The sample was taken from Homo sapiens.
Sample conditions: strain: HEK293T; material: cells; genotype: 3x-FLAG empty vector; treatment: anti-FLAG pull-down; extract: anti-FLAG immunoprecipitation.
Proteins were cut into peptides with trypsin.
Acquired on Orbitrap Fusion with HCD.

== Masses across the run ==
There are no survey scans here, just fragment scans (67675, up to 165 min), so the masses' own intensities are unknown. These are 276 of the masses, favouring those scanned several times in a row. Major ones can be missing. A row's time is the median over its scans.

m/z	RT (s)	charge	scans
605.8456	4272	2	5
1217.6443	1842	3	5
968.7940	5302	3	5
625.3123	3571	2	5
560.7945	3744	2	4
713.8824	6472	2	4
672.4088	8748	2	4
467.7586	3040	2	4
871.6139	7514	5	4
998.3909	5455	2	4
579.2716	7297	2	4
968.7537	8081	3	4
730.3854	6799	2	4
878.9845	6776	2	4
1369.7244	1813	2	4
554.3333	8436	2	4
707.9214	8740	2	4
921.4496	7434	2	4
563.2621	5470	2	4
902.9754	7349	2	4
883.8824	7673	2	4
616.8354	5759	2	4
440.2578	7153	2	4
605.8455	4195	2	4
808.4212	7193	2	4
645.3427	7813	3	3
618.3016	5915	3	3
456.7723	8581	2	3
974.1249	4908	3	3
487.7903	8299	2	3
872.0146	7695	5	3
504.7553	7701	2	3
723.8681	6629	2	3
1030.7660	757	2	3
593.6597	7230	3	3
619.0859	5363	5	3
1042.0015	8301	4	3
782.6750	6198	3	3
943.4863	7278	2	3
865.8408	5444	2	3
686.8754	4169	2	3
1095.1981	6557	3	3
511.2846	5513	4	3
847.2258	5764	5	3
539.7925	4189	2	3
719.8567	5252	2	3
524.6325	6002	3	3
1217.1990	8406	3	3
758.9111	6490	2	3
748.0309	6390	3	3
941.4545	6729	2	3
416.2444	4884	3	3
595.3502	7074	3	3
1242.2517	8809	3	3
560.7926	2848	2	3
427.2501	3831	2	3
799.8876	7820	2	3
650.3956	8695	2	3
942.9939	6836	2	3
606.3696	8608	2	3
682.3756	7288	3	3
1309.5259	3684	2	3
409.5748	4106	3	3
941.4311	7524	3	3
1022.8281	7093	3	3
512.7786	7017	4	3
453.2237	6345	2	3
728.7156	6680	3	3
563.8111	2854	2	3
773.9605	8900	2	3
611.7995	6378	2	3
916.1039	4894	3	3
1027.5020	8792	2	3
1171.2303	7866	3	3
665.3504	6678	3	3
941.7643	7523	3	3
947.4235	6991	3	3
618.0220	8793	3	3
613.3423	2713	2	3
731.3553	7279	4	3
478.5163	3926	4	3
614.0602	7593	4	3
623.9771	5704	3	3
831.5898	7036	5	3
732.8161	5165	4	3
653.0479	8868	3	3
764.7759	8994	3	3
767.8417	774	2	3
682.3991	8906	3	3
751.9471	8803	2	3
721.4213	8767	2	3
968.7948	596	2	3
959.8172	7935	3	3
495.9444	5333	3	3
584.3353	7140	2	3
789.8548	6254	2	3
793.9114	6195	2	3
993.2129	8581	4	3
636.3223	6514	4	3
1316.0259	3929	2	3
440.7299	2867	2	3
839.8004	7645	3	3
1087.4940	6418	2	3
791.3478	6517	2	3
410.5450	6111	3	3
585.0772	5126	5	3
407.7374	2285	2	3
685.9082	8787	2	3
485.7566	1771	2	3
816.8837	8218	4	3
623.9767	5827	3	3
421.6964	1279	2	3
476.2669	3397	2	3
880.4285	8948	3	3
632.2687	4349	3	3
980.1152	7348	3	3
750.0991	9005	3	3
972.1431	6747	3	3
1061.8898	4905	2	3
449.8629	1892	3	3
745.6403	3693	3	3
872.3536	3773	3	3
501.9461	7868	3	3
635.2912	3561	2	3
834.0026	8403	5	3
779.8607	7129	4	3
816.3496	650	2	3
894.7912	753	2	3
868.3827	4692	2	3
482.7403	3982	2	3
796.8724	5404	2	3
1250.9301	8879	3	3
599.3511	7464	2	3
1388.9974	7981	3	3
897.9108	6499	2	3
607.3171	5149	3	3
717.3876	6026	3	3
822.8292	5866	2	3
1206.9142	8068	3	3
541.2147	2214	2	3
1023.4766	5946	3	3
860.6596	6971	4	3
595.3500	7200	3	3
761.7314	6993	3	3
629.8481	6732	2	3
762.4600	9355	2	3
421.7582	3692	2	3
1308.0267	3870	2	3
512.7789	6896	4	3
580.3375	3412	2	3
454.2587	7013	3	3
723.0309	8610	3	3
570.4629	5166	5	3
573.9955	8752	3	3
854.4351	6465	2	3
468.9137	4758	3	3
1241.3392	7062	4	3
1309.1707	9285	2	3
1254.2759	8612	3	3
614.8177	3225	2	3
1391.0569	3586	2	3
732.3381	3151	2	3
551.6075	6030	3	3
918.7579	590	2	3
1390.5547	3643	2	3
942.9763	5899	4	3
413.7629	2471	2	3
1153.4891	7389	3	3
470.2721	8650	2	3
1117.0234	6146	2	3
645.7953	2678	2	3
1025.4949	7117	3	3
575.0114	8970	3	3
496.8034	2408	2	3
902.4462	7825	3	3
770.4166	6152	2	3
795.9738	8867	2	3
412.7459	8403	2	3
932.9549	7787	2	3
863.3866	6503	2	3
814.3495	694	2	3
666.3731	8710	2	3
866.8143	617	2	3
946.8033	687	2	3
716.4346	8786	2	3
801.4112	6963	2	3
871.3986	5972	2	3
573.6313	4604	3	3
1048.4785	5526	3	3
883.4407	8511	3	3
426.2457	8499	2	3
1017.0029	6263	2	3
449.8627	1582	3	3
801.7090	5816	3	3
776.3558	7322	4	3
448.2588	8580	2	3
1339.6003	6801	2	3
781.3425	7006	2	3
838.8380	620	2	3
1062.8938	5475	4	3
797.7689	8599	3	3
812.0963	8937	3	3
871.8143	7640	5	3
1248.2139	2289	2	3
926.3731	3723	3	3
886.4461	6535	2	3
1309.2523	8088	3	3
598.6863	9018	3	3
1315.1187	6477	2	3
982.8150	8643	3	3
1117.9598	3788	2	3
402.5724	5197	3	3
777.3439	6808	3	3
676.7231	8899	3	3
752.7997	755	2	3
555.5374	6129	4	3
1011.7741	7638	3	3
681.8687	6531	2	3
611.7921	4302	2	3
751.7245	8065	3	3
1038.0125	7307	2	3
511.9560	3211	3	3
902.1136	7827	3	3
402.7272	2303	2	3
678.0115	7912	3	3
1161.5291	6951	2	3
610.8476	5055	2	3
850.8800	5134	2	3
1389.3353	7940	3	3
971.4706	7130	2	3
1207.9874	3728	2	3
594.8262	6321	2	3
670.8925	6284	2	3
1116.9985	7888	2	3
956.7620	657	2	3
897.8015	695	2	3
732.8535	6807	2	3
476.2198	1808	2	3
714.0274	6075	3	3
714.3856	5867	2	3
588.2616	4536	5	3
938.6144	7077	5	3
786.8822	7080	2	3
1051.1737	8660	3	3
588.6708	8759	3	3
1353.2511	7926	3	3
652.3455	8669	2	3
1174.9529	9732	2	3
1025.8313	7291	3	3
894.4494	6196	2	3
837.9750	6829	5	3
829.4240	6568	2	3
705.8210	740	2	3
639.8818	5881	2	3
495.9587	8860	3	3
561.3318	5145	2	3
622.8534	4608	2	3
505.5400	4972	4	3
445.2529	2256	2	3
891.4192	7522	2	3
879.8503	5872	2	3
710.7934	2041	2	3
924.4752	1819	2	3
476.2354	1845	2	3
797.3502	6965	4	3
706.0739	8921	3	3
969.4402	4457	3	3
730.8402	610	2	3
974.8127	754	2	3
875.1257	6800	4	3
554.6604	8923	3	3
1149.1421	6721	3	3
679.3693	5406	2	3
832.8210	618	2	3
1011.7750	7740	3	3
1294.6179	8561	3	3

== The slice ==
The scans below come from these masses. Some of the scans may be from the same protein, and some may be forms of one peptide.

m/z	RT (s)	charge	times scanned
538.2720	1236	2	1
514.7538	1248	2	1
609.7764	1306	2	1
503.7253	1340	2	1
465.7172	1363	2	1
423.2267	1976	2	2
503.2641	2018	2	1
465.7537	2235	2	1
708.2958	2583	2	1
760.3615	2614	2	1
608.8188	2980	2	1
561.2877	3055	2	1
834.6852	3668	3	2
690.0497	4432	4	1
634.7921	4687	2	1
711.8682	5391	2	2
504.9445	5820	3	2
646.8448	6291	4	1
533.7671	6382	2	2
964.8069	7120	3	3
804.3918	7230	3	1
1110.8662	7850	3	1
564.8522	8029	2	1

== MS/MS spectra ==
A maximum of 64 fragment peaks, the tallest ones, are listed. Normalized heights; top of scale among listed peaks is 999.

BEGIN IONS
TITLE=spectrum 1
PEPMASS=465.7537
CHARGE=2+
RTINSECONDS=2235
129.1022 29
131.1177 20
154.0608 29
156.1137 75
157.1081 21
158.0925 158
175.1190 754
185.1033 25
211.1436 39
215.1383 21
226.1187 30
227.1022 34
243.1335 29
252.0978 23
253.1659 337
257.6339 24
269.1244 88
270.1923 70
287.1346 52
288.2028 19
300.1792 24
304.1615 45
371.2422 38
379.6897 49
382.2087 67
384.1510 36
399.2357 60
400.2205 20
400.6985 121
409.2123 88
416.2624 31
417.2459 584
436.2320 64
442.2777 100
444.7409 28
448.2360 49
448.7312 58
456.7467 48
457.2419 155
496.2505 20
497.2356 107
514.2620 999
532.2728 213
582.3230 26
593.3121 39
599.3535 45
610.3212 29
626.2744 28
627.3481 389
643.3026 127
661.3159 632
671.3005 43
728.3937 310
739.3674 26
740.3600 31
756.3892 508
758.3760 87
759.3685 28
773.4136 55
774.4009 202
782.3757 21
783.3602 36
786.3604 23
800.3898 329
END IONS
Top hit: LREDLER
Probability correct: 99%
From: Small ribosomal subunit protein uS13 (RPS18, P62269) (or a close relative)
Annotation: 514.2620: b4+, 175.1190: y1+, 661.3159: y5+, 417.2459: y3+, 756.3892: b6+, 627.3481: b5+, 253.1659: b2-NH3+, 800.3898: y6-NH3+, 728.3937: a6+, 532.2728: y4+, 158.0925: y1-NH3+, 457.2419: precursor-NH3++, 643.3026: y5-H2O+, 400.6985: y6-NH3++, 497.2356: b4-NH3+, 409.2123: y6++, 270.1923: b2+, 382.2087: b3-NH3+, 399.2357: b3+, 287.1346: y2-NH3+, 456.7467: precursor-H2O++, 599.3535: a5+, 304.1615: y2+, 371.2422: a3+, 243.1335: internal LE, 610.3212: b5-NH3+, 739.3674: b6-NH3+, 257.6339: b4++, 157.1081: y1-H2O+, 215.1383: internal LE-CO, 400.2205: y3-NH3+, 496.2505: b4-H2O+

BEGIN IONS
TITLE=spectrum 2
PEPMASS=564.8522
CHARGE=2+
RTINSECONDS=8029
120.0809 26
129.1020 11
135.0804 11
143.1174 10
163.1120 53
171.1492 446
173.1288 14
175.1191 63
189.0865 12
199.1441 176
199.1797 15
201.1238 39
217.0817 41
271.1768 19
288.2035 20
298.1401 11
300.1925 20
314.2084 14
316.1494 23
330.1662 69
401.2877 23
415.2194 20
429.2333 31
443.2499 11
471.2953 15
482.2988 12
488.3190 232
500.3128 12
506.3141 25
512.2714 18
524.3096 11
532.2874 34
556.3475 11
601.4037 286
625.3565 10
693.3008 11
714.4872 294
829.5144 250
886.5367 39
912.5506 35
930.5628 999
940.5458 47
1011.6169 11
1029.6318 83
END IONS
Top hit: VVTDLISLIR
Probability correct: 99%
From: Coilin (COIL, P38432)
Annotation: 930.5628: y8+, 171.1492: a2+, 714.4872: y6+, 601.4037: y5+, 829.5144: y7+, 488.3190: y4+, 199.1441: b2+, 1029.6318: y9+, 330.1662: internal TDL, 175.1191: y1+, 217.0817: internal TD, 201.1238: internal VT, 912.5506: y8-H2O+, 429.2333: internal VTDL, 506.3141: y9-H2O++, 401.2877: y3+, 316.1494: internal VTD, 300.1925: b3+, 288.2035: y2+, 415.2194: b4+, 271.1768: y2-NH3+, 471.2953: y4-NH3+, 173.1288: internal VT-CO, 314.2084: internal LIS, 189.0865: internal TD-CO, 443.2499: internal TDLI, 298.1401: internal VTD-H2O, 1011.6169: y9-H2O+

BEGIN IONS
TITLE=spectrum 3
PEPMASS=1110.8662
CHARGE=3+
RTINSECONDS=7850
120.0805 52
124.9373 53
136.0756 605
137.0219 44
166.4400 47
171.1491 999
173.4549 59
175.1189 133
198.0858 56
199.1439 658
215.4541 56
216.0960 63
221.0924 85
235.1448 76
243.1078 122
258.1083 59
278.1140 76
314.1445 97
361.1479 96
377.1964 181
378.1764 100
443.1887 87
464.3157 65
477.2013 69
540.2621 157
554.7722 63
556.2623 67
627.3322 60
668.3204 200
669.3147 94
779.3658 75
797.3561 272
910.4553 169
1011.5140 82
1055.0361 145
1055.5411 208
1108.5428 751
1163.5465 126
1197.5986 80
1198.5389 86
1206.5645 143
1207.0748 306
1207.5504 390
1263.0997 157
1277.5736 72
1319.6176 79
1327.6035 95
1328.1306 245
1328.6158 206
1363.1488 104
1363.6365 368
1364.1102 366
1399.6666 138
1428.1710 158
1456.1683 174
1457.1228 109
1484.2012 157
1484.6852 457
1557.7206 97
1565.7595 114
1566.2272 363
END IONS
Top hit: VVYGGGAAEISCALAVSQEADKCPTLEQYAMR
Probability correct: 90%
From: T-complex protein 1 subunit epsilon (CCT5, P48643)
Annotation: 171.1491: a2+, 1108.5428: y9+, 199.1439: b2+, 136.0756: Y immonium, 1207.5504: y22++, 797.3561: y6+, 1328.6158: y24++, 668.3204: y5+, 377.1964: y3+, 910.4553: y7+, 1428.1710: y27++, 540.2621: y4+, 1399.6666: y26++, 175.1189: y1+, 243.1078: internal GGGA, 1557.7206: y30-H2O++, 1198.5389: y22-H2O++, 221.0924: internal YG, 1319.6176: y24-H2O++, 278.1140: internal YGG, 779.3658: y6-H2O+, 216.0960: internal SQ, 554.7722: y9++, 258.1083: internal QE, 198.0858: internal SQ-H2O

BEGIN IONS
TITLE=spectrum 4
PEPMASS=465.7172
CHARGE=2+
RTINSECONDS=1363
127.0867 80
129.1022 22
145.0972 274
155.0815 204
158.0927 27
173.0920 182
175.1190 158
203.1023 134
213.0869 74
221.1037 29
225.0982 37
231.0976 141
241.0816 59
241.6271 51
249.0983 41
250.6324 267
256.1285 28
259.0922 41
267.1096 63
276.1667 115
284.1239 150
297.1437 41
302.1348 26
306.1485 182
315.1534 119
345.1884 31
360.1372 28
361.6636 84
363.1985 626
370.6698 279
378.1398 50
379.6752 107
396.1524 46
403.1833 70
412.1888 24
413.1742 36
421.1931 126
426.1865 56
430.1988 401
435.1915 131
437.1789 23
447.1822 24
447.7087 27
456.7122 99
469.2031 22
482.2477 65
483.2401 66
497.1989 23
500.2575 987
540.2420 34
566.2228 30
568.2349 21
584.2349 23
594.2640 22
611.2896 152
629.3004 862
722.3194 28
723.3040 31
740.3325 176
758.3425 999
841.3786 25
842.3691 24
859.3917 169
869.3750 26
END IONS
Top hit: ATEEHSTR
Probability correct: 99%
From: Bcl-2-associated transcription factor 1 (BCLAF1, Q9NYF8)
Annotation: 758.3425: y6+, 500.2575: y4+, 629.3004: y5+, 363.1985: y3+, 430.1988: y7++, 370.6698: y6-H2O++, 145.0972: a2+, 250.6324: y4++, 155.0815: b2-H2O+, 173.0920: b2+, 306.1485: y5-H2O++, 740.3325: y6-H2O+, 859.3917: y7+, 175.1190: y1+, 611.2896: y5-H2O+, 284.1239: b3-H2O+, 231.0976: internal TE, 203.1023: internal TE-CO, 421.1931: y7-H2O++, 315.1534: y5++, 276.1667: y2+, 379.6752: y6++, 456.7122: precursor-H2O++, 213.0869: internal TE-H2O, 482.2477: y4-H2O+, 267.1096: internal EH, 241.0816: internal EE-H2O, 241.6271: y4-H2O++, 378.1398: internal EEH-H2O, 396.1524: internal EEH, 259.0922: internal EE, 249.0983: internal EH-H2O, 225.0982: internal HS, 540.2420: a5+, 345.1884: y3-H2O+, 360.1372: internal TEE, 158.0927: y1-NH3+, 302.1348: b3+, 841.3786: y7-H2O+, 842.3691: y7-NH3+, 497.1989: internal TEEH, 568.2349: b5+

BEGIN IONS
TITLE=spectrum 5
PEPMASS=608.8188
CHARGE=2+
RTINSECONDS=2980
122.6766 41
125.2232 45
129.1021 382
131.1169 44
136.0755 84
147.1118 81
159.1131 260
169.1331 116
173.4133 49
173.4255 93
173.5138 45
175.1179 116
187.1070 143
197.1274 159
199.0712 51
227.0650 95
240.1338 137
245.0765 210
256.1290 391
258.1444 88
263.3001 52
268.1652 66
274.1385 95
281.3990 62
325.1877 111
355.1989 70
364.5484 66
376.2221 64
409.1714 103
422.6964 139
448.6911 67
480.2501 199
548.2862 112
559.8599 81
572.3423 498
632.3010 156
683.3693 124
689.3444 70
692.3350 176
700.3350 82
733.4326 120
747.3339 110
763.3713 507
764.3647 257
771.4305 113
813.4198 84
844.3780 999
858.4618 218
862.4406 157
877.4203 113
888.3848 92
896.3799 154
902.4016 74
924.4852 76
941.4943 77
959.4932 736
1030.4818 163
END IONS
Top hit: KEPVAGSPFER
Probability correct: 99%
From: Hypermethylated in cancer 2 protein (HIC2, Q96JB3)
Annotation: 959.4932: y9+, 763.3713: y7+, 480.2501: y9++, 692.3350: y6+, 862.4406: y8+, 240.1338: b2-H2O+, 175.1179: y1+, 548.2862: y4+, 325.1877: internal PVAG, 258.1444: b2+, 355.1989: b3+, 268.1652: internal PVA

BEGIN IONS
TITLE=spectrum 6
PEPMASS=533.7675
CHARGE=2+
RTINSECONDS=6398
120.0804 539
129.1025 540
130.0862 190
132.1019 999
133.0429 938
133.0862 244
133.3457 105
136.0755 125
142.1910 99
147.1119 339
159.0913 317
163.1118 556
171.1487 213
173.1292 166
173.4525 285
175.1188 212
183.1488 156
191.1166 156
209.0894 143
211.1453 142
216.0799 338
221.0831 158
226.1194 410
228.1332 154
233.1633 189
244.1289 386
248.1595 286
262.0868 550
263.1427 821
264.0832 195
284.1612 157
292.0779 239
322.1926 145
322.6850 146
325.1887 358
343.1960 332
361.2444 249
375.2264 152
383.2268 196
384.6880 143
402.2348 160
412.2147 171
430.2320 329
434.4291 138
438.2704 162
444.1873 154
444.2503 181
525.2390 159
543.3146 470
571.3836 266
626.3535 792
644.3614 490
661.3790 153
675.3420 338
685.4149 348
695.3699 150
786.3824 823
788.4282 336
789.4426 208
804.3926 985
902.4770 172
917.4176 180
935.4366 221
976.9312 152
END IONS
Top hit: DKVSLTC[Carbamidomethyl]MI
Probability correct: 99%
Annotation: 132.1019: y1+, 804.3926: b7+, 133.0429: C(cam) immonium, 786.3824: b7-H2O+, 263.1427: y2+, 626.3535: b6-H2O+, 262.0868: internal TC[Carbamidomethyl], 644.3614: b6+, 543.3146: b5+, 226.1194: b2-H2O+, 244.1289: b2+, 325.1887: b3-H2O+, 343.1960: b3+, 430.2320: b4+, 292.0779: internal C[Carbamidomethyl]M, 935.4366: b8+, 264.0832: internal C[Carbamidomethyl]M-CO, 917.4176: b8-H2O+, 412.2147: b4-H2O+, 402.2348: a4+, 322.6850: b6++

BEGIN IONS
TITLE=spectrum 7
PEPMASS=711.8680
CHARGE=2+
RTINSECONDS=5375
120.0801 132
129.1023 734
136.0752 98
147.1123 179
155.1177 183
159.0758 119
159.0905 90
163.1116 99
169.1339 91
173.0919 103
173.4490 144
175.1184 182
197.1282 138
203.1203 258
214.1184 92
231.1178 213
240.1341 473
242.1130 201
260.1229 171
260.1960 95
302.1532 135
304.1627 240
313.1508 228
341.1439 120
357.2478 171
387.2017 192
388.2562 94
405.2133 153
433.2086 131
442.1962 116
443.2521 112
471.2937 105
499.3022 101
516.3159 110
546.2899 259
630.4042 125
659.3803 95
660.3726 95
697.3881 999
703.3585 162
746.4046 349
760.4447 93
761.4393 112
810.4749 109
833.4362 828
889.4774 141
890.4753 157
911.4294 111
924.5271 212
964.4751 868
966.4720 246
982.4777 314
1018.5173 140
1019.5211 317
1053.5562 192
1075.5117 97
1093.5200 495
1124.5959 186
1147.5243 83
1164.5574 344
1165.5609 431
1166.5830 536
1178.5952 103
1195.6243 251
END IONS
Top hit: EKFEEMIQQIK
Probability correct: 90%
From: T-complex protein 1 subunit epsilon (CCT5, P48643)
Annotation: 129.1023: y1-H2O+, 240.1341: b2-H2O+, 387.2017: b3-H2O+, 147.1123: y1+, 703.3585: precursor-NH3++, 890.4753: y7+ M+1, 405.2133: b3+, 889.4774: y7+, 1018.5173: y8+, 120.0801: F immonium, 516.3159: y4+, 260.1960: y2+, 388.2562: y3+, 760.4447: y6+

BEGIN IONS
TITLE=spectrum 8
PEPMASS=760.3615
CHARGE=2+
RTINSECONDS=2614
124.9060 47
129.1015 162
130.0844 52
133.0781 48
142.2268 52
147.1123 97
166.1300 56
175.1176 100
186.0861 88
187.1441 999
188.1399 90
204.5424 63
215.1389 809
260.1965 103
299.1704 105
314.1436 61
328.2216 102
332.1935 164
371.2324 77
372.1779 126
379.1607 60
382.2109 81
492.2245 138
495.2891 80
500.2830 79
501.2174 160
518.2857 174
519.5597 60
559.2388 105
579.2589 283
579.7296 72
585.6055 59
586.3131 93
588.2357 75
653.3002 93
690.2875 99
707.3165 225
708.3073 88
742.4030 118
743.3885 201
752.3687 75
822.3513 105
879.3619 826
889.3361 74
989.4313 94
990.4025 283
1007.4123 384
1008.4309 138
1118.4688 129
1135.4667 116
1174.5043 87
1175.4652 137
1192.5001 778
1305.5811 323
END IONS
Top hit: TIIGQQGDQSC[Carbamidomethyl]ANK
Probability correct: 99%
From: Replication factor C subunit 1 (RFC1, P35251)
Annotation: 187.1441: a2+, 879.3619: y8+, 215.1389: b2+, 1192.5001: y11+, 1007.4123: y9+, 1305.5811: y12+, 579.2589: y5+, 990.4025: y9-NH3+, 707.3165: y6+, 332.1935: y3+, 129.1015: y1-H2O+, 492.2245: y4+, 1175.4652: y11-NH3+, 1118.4688: y10-NH3+, 1135.4667: y10+, 299.1704: internal IGQ, 559.2388: y10-H2O++, 822.3513: y7+, 328.2216: b3+, 690.2875: y6-NH3+, 147.1123: y1+, 653.3002: y12++, 186.0861: internal GQ, 1174.5043: y11-H2O+, 495.2891: b5-H2O+, 588.2357: y11-NH3++, 314.1436: internal GQQ, 130.0844: y1-NH3+

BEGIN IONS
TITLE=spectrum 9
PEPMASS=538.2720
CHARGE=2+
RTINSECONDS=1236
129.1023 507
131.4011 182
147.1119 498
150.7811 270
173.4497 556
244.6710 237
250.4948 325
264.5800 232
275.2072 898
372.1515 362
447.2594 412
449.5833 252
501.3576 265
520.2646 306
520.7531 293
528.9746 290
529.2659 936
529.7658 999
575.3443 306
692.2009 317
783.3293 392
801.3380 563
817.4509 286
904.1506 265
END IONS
Top hit: EENQKGDKK
Probability correct: 99%
From: Bcl-2-associated transcription factor 1 (BCLAF1, Q9NYF8)
Annotation: 529.7658: precursor-NH3++, 529.2659: precursor-H2O++, 275.2072: y2+, 801.3380: b7+, 129.1023: y1-H2O+, 147.1119: y1+, 447.2594: y4+, 783.3293: b7-H2O+, 372.1515: internal ENQ, 575.3443: y5+, 817.4509: y7+

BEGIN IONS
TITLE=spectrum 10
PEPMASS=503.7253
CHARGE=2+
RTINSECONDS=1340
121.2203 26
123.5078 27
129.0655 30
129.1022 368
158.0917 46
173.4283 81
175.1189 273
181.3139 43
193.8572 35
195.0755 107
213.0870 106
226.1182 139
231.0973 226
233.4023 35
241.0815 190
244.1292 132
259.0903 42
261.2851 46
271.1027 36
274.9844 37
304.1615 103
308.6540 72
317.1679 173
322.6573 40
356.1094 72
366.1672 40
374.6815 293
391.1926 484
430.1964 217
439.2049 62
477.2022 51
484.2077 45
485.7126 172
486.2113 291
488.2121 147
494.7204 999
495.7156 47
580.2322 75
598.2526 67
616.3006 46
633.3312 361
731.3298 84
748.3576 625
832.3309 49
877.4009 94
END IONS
Top hit: EEDKNSER
Probability correct: 99%
From: Bcl-2-associated transcription factor 1 (BCLAF1, Q9NYF8)
Annotation: 494.7204: precursor-H2O++, 748.3576: y6+, 391.1926: y3+, 633.3312: y5+, 374.6815: y6++, 175.1189: y1+, 231.0973: a2+, 430.1964: y7-H2O++, 241.0815: b2-H2O+, 317.1679: y5++, 488.2121: y4-NH3+, 244.1292: internal DK, 304.1615: y2+, 877.4009: y7+, 731.3298: y6-NH3+, 356.1094: b3-H2O+, 308.6540: y5-NH3++, 439.2049: y7++, 832.3309: b7+, 616.3006: y5-NH3+, 158.0917: y1-NH3+, 484.2077: b4-H2O+, 259.0903: b2+, 366.1672: y6-NH3++

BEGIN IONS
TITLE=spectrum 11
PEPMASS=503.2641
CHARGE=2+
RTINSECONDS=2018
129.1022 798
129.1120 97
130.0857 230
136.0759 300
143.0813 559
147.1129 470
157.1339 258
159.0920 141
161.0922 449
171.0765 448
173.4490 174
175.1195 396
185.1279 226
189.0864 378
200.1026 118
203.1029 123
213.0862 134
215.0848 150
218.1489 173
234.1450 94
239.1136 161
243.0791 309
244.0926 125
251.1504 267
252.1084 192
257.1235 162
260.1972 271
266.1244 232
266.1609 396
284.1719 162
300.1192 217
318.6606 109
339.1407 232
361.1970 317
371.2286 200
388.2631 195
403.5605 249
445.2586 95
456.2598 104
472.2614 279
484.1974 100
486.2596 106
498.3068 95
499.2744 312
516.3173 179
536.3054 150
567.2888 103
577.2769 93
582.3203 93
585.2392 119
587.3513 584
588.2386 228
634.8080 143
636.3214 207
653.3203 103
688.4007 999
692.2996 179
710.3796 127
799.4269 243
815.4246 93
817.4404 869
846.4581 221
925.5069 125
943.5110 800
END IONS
Top hit: STETAQQLK
Probability correct: 99%
From: Negative elongation factor A (NELFA, Q9H3P2)
Annotation: 688.4007: y6+, 817.4404: y7+, 129.1022: y1-H2O+, 587.3513: y5+, 147.1129: y1+, 161.0922: a2+, 171.0765: b2-H2O+, 189.0864: b2+, 260.1972: y2+, 799.4269: y7-H2O+, 130.0857: y1-NH3+, 300.1192: b3-H2O+, 371.2286: y3-NH3+, 516.3173: y4+, 498.3068: y4-H2O+

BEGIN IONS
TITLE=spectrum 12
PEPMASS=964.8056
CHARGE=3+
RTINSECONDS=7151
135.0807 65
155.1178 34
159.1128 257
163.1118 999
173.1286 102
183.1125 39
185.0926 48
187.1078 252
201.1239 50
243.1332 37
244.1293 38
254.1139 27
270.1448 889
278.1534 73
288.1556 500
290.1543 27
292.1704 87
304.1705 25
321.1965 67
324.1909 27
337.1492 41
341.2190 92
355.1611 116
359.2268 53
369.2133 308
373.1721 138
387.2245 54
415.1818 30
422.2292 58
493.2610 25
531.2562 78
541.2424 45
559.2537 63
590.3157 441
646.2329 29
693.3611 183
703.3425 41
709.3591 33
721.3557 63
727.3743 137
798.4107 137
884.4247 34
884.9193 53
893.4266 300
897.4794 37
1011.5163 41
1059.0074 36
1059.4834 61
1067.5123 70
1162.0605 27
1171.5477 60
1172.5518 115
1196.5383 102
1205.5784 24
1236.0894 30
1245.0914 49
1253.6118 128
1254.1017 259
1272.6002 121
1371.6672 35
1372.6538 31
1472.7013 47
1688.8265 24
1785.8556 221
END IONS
Top hit: unidentified

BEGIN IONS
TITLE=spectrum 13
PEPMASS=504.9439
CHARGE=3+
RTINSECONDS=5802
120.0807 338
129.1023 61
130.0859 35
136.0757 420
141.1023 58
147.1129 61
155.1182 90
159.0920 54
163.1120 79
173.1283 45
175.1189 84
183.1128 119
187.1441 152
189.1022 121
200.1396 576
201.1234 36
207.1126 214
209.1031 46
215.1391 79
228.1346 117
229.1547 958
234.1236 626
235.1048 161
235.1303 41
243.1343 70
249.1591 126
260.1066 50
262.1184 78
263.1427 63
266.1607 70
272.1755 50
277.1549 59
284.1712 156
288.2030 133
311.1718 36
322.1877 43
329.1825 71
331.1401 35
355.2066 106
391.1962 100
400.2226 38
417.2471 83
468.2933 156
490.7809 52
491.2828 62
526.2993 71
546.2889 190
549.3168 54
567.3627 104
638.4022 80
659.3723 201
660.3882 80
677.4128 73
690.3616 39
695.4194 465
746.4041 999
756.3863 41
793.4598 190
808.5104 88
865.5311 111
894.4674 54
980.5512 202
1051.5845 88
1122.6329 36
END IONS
Top hit: NLYAAN[Deamidated]GIGAVLAHK
Probability correct: 99%
From: RNA polymerase-associated protein CTR9 homolog (CTR9, Q6PD62)
Annotation: 200.1396: a2+, 695.4194: y7+, 136.0757: Y immonium, 980.5512: y10+, 468.2933: y4+, 284.1712: y2+, 228.1346: b2+, 865.5311: y9+, 355.2066: y3+, 567.3627: y5+, 391.1962: b3+, 1051.5845: y11+, 808.5104: y8+, 638.4022: y6+, 526.2993: y11++, 266.1607: y2-H2O+, 491.2828: y10++ M+1, 129.1023: y1-H2O+, 147.1129: y1+, 490.7809: y10++, 322.1877: internal LAH, 1122.6329: y12+, 130.0859: y1-NH3+

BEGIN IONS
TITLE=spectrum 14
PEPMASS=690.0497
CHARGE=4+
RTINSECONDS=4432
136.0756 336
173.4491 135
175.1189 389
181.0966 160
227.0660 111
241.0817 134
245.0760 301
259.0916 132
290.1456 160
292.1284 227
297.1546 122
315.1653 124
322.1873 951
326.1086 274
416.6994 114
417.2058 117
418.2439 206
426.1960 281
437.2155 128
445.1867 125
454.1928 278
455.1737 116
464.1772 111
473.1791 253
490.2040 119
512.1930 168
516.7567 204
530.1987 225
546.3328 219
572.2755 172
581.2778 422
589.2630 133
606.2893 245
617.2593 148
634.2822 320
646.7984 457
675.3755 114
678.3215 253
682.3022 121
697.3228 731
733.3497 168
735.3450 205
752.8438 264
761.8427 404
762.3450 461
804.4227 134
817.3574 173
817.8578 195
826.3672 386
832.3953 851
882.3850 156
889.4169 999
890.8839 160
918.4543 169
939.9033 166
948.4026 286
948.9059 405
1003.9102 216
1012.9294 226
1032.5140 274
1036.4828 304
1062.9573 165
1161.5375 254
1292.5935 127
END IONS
Top hit: YQGDGIVEDEEETMENNEEKKDR
Probability correct: 99%
From: Bcl-2-associated transcription factor 1 (BCLAF1, Q9NYF8)
Annotation: 697.3228: y11++, 762.3450: y12++ M+1, 646.7984: y10++, 581.2778: y9++, 948.9059: y15++ M+1, 761.8427: y12++, 175.1189: y1+, 826.3672: y13++, 136.0756: Y immonium, 634.2822: b6+, 245.0760: internal ED, 948.4026: y15++, 1032.5140: y8+, 752.8438: y12-H2O++, 1161.5375: y9+, 606.2893: a6+, 292.1284: b2+, 1012.9294: y16++, 546.3328: y4+, 1003.9102: y16-H2O++, 418.2439: y3+, 516.7567: y8++, 817.8578: y13-NH3++, 817.3574: y13-H2O++, 572.2755: y9-H2O++, 918.4543: y7+, 733.3497: b7+, 890.8839: y14++, 290.1456: y2+, 617.2593: b6-NH3+, 241.0817: internal EE-H2O, 804.4227: y6+, 259.0916: internal EE, 1292.5935: y10+, 675.3755: y5+, 227.0660: internal ED-H2O, 464.1772: b4+

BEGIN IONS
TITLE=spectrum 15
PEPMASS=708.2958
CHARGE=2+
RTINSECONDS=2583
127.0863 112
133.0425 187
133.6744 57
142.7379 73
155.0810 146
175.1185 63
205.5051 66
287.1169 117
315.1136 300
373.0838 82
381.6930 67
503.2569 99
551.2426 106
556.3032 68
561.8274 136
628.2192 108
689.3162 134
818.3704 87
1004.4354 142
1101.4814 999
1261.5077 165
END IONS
Top hit: GPC[Carbamidomethyl]PGEEGEGVGDR
Probability correct: 99%
From: Hypermethylated in cancer 2 protein (HIC2, Q96JB3)
Annotation: 1101.4814: y11+, 315.1136: b3+, 133.0425: C(cam) immonium, 1261.5077: y12+, 155.0810: b2+, 1004.4354: y10+, 689.3162: y7+, 287.1169: a3+, 127.0863: a2+, 551.2426: y11++, 503.2569: y5+, 818.3704: y8+, 175.1185: y1+

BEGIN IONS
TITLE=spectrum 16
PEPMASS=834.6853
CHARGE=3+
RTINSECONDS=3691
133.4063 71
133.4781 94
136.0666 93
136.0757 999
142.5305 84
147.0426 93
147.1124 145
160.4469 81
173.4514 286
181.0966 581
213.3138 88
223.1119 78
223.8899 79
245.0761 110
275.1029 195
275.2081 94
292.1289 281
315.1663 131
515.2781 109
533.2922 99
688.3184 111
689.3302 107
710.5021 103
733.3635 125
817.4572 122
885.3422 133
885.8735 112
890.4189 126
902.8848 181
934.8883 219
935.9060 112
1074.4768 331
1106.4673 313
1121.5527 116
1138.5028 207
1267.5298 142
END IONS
Top hit: YQGDGIVEDEEETM[Oxidation]ENNEEKK
Probability correct: 99%
From: Bcl-2-associated transcription factor 1 (BCLAF1, Q9NYF8)
Annotation: 136.0757: Y immonium, 1106.4673: b10+, 292.1289: b2+, 934.8883: y15++, 1138.5028: y9+, 275.1029: b2-NH3+, 902.8848: y15-CH4SO++, 147.1124: y1+, 315.1663: y5-H2O++, 890.4189: y7+, 245.0761: internal ED, 515.2781: y4-H2O+, 533.2922: y4+, 275.2081: y2+

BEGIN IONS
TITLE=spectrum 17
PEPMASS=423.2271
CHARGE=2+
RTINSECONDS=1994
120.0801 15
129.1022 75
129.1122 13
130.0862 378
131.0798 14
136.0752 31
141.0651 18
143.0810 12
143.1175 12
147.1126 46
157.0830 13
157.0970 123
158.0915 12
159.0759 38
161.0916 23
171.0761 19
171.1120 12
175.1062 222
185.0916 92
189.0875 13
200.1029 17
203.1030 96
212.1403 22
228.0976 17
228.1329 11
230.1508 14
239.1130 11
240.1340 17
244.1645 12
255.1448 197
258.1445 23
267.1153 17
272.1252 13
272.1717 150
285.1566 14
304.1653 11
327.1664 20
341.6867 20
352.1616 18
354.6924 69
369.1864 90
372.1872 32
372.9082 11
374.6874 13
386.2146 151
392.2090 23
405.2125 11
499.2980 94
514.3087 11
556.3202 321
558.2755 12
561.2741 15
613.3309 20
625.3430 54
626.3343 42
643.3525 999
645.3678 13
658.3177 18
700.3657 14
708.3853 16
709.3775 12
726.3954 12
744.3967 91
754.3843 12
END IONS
Top hit: TTEGGRPK
Probability correct: 98%
From: DNA-directed RNA polymerase II subunit RPB1 (POLR2A, P24928)
Annotation: 643.3525: y6+, 130.0862: y1-NH3+, 175.1062: a2+, 203.1030: b2+, 185.0916: b2-H2O+, 744.3967: y7+, 129.1022: y1-H2O+, 625.3430: y6-H2O+, 147.1126: y1+, 626.3343: y6-NH3+, 129.1122: R immonium, 244.1645: y2+, 726.3954: y7-H2O+, 514.3087: y5+

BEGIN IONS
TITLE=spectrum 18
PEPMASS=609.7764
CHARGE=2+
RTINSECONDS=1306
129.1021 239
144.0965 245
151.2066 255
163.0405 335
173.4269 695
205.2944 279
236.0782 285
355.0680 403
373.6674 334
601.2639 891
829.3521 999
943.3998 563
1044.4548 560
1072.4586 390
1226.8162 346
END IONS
Top hit: SRENNNNNEK
Probability correct: 90%
From: Coilin (COIL, P38432)
Annotation: 829.3521: b7+, 601.2639: b5+, 943.3998: b8+, 1072.4586: b9+, 129.1021: y1-H2O+

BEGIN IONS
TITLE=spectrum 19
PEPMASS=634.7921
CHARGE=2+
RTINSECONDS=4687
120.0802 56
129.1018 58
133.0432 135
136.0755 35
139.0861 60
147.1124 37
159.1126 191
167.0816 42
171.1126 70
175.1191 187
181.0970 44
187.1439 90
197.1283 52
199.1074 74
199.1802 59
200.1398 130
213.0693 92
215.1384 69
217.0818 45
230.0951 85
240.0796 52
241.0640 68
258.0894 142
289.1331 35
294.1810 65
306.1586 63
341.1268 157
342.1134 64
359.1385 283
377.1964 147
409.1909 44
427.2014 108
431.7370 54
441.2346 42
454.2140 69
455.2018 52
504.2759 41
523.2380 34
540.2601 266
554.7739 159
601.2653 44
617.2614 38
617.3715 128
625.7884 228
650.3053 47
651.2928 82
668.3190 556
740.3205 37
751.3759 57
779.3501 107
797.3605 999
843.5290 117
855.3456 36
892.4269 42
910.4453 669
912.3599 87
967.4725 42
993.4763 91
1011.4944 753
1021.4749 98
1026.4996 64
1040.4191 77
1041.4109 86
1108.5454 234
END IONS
Against scan 3, the neutral mass is about 2062.01 Da lighter. Recurring here: scan 3's y1+, y3+, y4+, y5+, y6+, y7+, y9+ and y9++.
Top hit: C[Carbamidomethyl]PTLEQYAMR
Probability correct: 99%
From: T-complex protein 1 subunit epsilon (CCT5, P48643)
Annotation: 797.3605: y6+, 1011.4944: y8+, 910.4453: y7+, 668.3190: y5+, 359.1385: b3+, 540.2601: y4+, 1108.5454: y9+, 625.7884: precursor-H2O++, 175.1191: y1+, 554.7739: y9++, 341.1268: b3-H2O+, 377.1964: y3+, 258.0894: b2+, 133.0432: a1+, 779.3501: y6-H2O+, 993.4763: y8-H2O+, 187.1439: internal TL-CO, 230.0951: a2+, 651.2928: y5-NH3+, 199.1074: internal PT, 171.1126: internal PT-CO, 454.2140: b4-H2O+, 215.1384: internal TL, 306.1586: y2+, 197.1283: internal TL-H2O, 240.0796: b2-H2O+, 181.0970: internal PT-H2O, 601.2653: b5+, 441.2346: internal PTLE, 892.4269: y7-H2O+, 136.0755: Y immonium, 289.1331: y2-NH3+, 523.2380: y4-NH3+

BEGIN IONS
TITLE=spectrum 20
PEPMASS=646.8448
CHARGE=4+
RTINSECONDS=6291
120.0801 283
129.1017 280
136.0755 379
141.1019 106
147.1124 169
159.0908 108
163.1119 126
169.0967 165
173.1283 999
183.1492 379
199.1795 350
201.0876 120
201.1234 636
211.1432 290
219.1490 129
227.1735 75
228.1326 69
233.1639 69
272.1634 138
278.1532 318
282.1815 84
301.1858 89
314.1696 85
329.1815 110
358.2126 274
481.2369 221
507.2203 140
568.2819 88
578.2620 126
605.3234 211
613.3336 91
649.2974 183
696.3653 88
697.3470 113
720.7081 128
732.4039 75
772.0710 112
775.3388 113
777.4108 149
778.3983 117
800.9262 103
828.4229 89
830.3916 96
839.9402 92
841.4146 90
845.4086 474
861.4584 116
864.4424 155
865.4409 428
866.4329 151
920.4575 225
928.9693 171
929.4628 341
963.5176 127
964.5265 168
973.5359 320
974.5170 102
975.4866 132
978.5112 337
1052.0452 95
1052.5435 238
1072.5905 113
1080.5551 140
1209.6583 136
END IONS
Top hit: SIAPLFVQENYIHVKPVAAGGDMK
Probability correct: 99%
From: Replication factor C subunit 1 (RFC1, P35251)
Annotation: 173.1283: a2+, 201.1234: b2+, 845.4086: y9+, 183.1492: internal PL-CO, 136.0755: Y immonium, 929.4628: y17++ M+1, 978.5112: y18++, 278.1532: y2+, 211.1432: internal PL, 120.0801: F immonium, 129.1017: y1-H2O+, 358.2126: internal PLF, 920.4575: y17-NH3++, 605.3234: y12++, 649.2974: y7+, 928.9693: y17++, 147.1124: y1+, 169.0967: internal AP, 507.2203: y5+, 272.1634: b3+, 1209.6583: y12+, 578.2620: y6+, 861.4584: b15-H2O++, 1072.5905: y11+, 141.1019: internal AP-CO, 1052.0452: y19++, 282.1815: internal IAP, 228.1326: internal VQ

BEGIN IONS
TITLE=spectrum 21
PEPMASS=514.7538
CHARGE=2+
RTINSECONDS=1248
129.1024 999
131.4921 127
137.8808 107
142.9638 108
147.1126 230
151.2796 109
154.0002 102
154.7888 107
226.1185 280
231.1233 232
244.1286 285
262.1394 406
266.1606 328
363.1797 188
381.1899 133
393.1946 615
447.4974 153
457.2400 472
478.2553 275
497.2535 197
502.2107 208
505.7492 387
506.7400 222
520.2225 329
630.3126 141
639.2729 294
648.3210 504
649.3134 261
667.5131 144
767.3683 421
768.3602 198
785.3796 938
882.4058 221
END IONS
Top hit: DKHKEEDK
Probability correct: 99%
From: Bcl-2-associated transcription factor 1 (BCLAF1, Q9NYF8)
Annotation: 129.1024: y1-H2O+, 785.3796: y6+, 393.1946: y6++, 648.3210: y5+, 457.2400: y7++, 767.3683: b6+, 262.1394: y2+, 505.7492: precursor-H2O++, 520.2225: y4+, 266.1606: internal KH, 244.1286: b2+, 226.1185: b2-H2O+, 147.1126: y1+, 882.4058: b7+, 502.2107: y4-H2O+, 768.3602: y6-NH3+, 363.1797: b3-H2O+, 630.3126: y5-H2O+, 381.1899: b3+

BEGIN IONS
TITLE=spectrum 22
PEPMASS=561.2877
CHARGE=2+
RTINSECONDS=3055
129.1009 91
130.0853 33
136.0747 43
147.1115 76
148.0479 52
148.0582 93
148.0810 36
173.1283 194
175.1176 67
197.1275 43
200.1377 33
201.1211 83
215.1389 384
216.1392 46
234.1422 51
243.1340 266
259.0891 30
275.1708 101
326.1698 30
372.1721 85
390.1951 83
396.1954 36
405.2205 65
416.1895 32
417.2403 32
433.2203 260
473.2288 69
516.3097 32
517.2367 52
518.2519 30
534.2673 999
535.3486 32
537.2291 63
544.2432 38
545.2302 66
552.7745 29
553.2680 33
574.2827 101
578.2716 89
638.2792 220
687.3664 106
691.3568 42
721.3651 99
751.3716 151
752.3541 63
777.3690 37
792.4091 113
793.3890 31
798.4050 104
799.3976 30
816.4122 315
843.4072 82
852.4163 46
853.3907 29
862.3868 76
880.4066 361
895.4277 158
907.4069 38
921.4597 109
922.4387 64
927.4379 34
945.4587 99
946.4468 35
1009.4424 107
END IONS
Top hit: SLETLSSEQK
Probability correct: 90%
From: WD repeat-containing protein 35 (WDR35, Q9P2L0)
Annotation: 173.1283: a2+, 792.4091: y7+, 921.4597: y8+, 275.1708: y2+, 129.1009: y1-H2O+, 578.2716: y5+, 201.1211: b2+, 147.1115: y1+, 473.2288: y4-H2O+, 691.3568: y6+, 130.0853: y1-NH3+, 552.7745: precursor-NH3++
Likely interfering peptide: LEELTM[Oxidation]DGAK, charge 2, m/z 561.77; its peaks: 243.1340: b2+, 372.1721: b3+, 390.1951: y4+, 537.2291: y5+, 638.2792: y6+, 880.4066: y8+, 1009.4424: y9+

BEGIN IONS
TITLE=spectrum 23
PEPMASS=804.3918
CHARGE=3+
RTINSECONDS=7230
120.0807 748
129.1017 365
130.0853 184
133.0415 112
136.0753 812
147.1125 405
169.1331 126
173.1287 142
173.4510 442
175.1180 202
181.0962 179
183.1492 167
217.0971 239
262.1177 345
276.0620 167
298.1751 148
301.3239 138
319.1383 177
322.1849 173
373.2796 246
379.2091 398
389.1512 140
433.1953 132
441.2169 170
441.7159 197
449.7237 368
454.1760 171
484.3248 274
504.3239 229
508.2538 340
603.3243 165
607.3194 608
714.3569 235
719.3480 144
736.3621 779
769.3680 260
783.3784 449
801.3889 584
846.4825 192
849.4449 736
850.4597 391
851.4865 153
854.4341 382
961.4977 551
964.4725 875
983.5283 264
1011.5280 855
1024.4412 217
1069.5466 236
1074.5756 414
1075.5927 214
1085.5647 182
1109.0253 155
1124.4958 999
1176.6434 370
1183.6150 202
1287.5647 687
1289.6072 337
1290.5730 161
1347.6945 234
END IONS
Top hit: LAHTYQSPLLYC[Carbamidomethyl]DLEVEGFR
Probability correct: 99%
From: Centromere protein M (CENPM, Q9NSP4)
Annotation: 1124.4958: y9+, 964.4725: y8+, 1011.5280: b9+, 136.0753: Y immonium, 736.3621: y6+, 120.0807: F immonium, 849.4449: y7+, 1287.5647: y10+, 607.3194: y5+, 801.3889: b7+, 783.3784: b7-H2O+, 379.2091: y3+, 449.7237: b8++, 508.2538: y4+, 983.5283: a9+, 714.3569: b6+, 175.1180: y1+, 322.1849: b3+, 298.1751: internal SPL, 389.1512: internal C[Carbamidomethyl]DL, 133.0415: C(cam) immonium

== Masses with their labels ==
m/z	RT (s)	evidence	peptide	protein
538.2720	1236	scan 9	EENQKGDKK	BCLAF1
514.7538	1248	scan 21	DKHKEEDK	BCLAF1
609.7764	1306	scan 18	SRENNNNNEK	COIL
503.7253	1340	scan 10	EEDKNSER	BCLAF1
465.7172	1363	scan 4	ATEEHSTR	BCLAF1
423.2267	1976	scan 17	TTEGGRPK	POLR2A
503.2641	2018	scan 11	STETAQQLK	NELFA
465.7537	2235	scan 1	LREDLER	RPS18 (or a close relative)
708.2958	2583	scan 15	GPC[Carbamidomethyl]PGEEGEGVGDR	HIC2
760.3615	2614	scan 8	TIIGQQGDQSC[Carbamidomethyl]ANK	RFC1
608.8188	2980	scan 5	KEPVAGSPFER	HIC2
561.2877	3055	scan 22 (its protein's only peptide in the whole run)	SLETLSSEQK	WDR35 (rests on one peptide)
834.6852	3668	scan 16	YQGDGIVEDEEETM[Oxidation]ENNEEKK	BCLAF1
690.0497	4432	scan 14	YQGDGIVEDEEETMENNEEKKDR	BCLAF1
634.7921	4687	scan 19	C[Carbamidomethyl]PTLEQYAMR	CCT5
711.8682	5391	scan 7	EKFEEMIQQIK	CCT5
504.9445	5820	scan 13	NLYAAN[Deamidated]GIGAVLAHK	CTR9
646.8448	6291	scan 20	SIAPLFVQENYIHVKPVAAGGDMK	RFC1
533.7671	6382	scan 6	DKVSLTC[Carbamidomethyl]MI	-
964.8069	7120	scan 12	unknown	-
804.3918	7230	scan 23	LAHTYQSPLLYC[Carbamidomethyl]DLEVEGFR	CENPM
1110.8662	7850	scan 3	VVYGGGAAEISCALAVSQEADKCPTLEQYAMR	CCT5
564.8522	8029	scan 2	VVTDLISLIR	COIL

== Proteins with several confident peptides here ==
- Scans 2 and 18: 2 peptides of Coilin (COIL, P38432). These scans cover residues 37-46 and 135-144 of its 576 residues.
- Scans 3, 7 and 19: 3 peptides of T-complex protein 1 subunit epsilon (CCT5, P48643). These scans cover residues 283-293 and 418-449 of its 541 residues.
- Scans 4, 9, 10, 14, 16 and 21: 6 peptides of Bcl-2-associated transcription factor 1 (BCLAF1, Q9NYF8). These scans cover residues 476-487, 638-645, 677-685 and 892-914 of its 920 residues.
- Scans 5 and 15: 2 peptides of Hypermethylated in cancer 2 protein (HIC2, Q96JB3). These scans cover residues 342-352 and 359-372 of its 615 residues.
- Scans 8 and 20: 2 peptides of Replication factor C subunit 1 (RFC1, P35251). These scans cover residues 597-610 and 879-902 of its 1148 residues.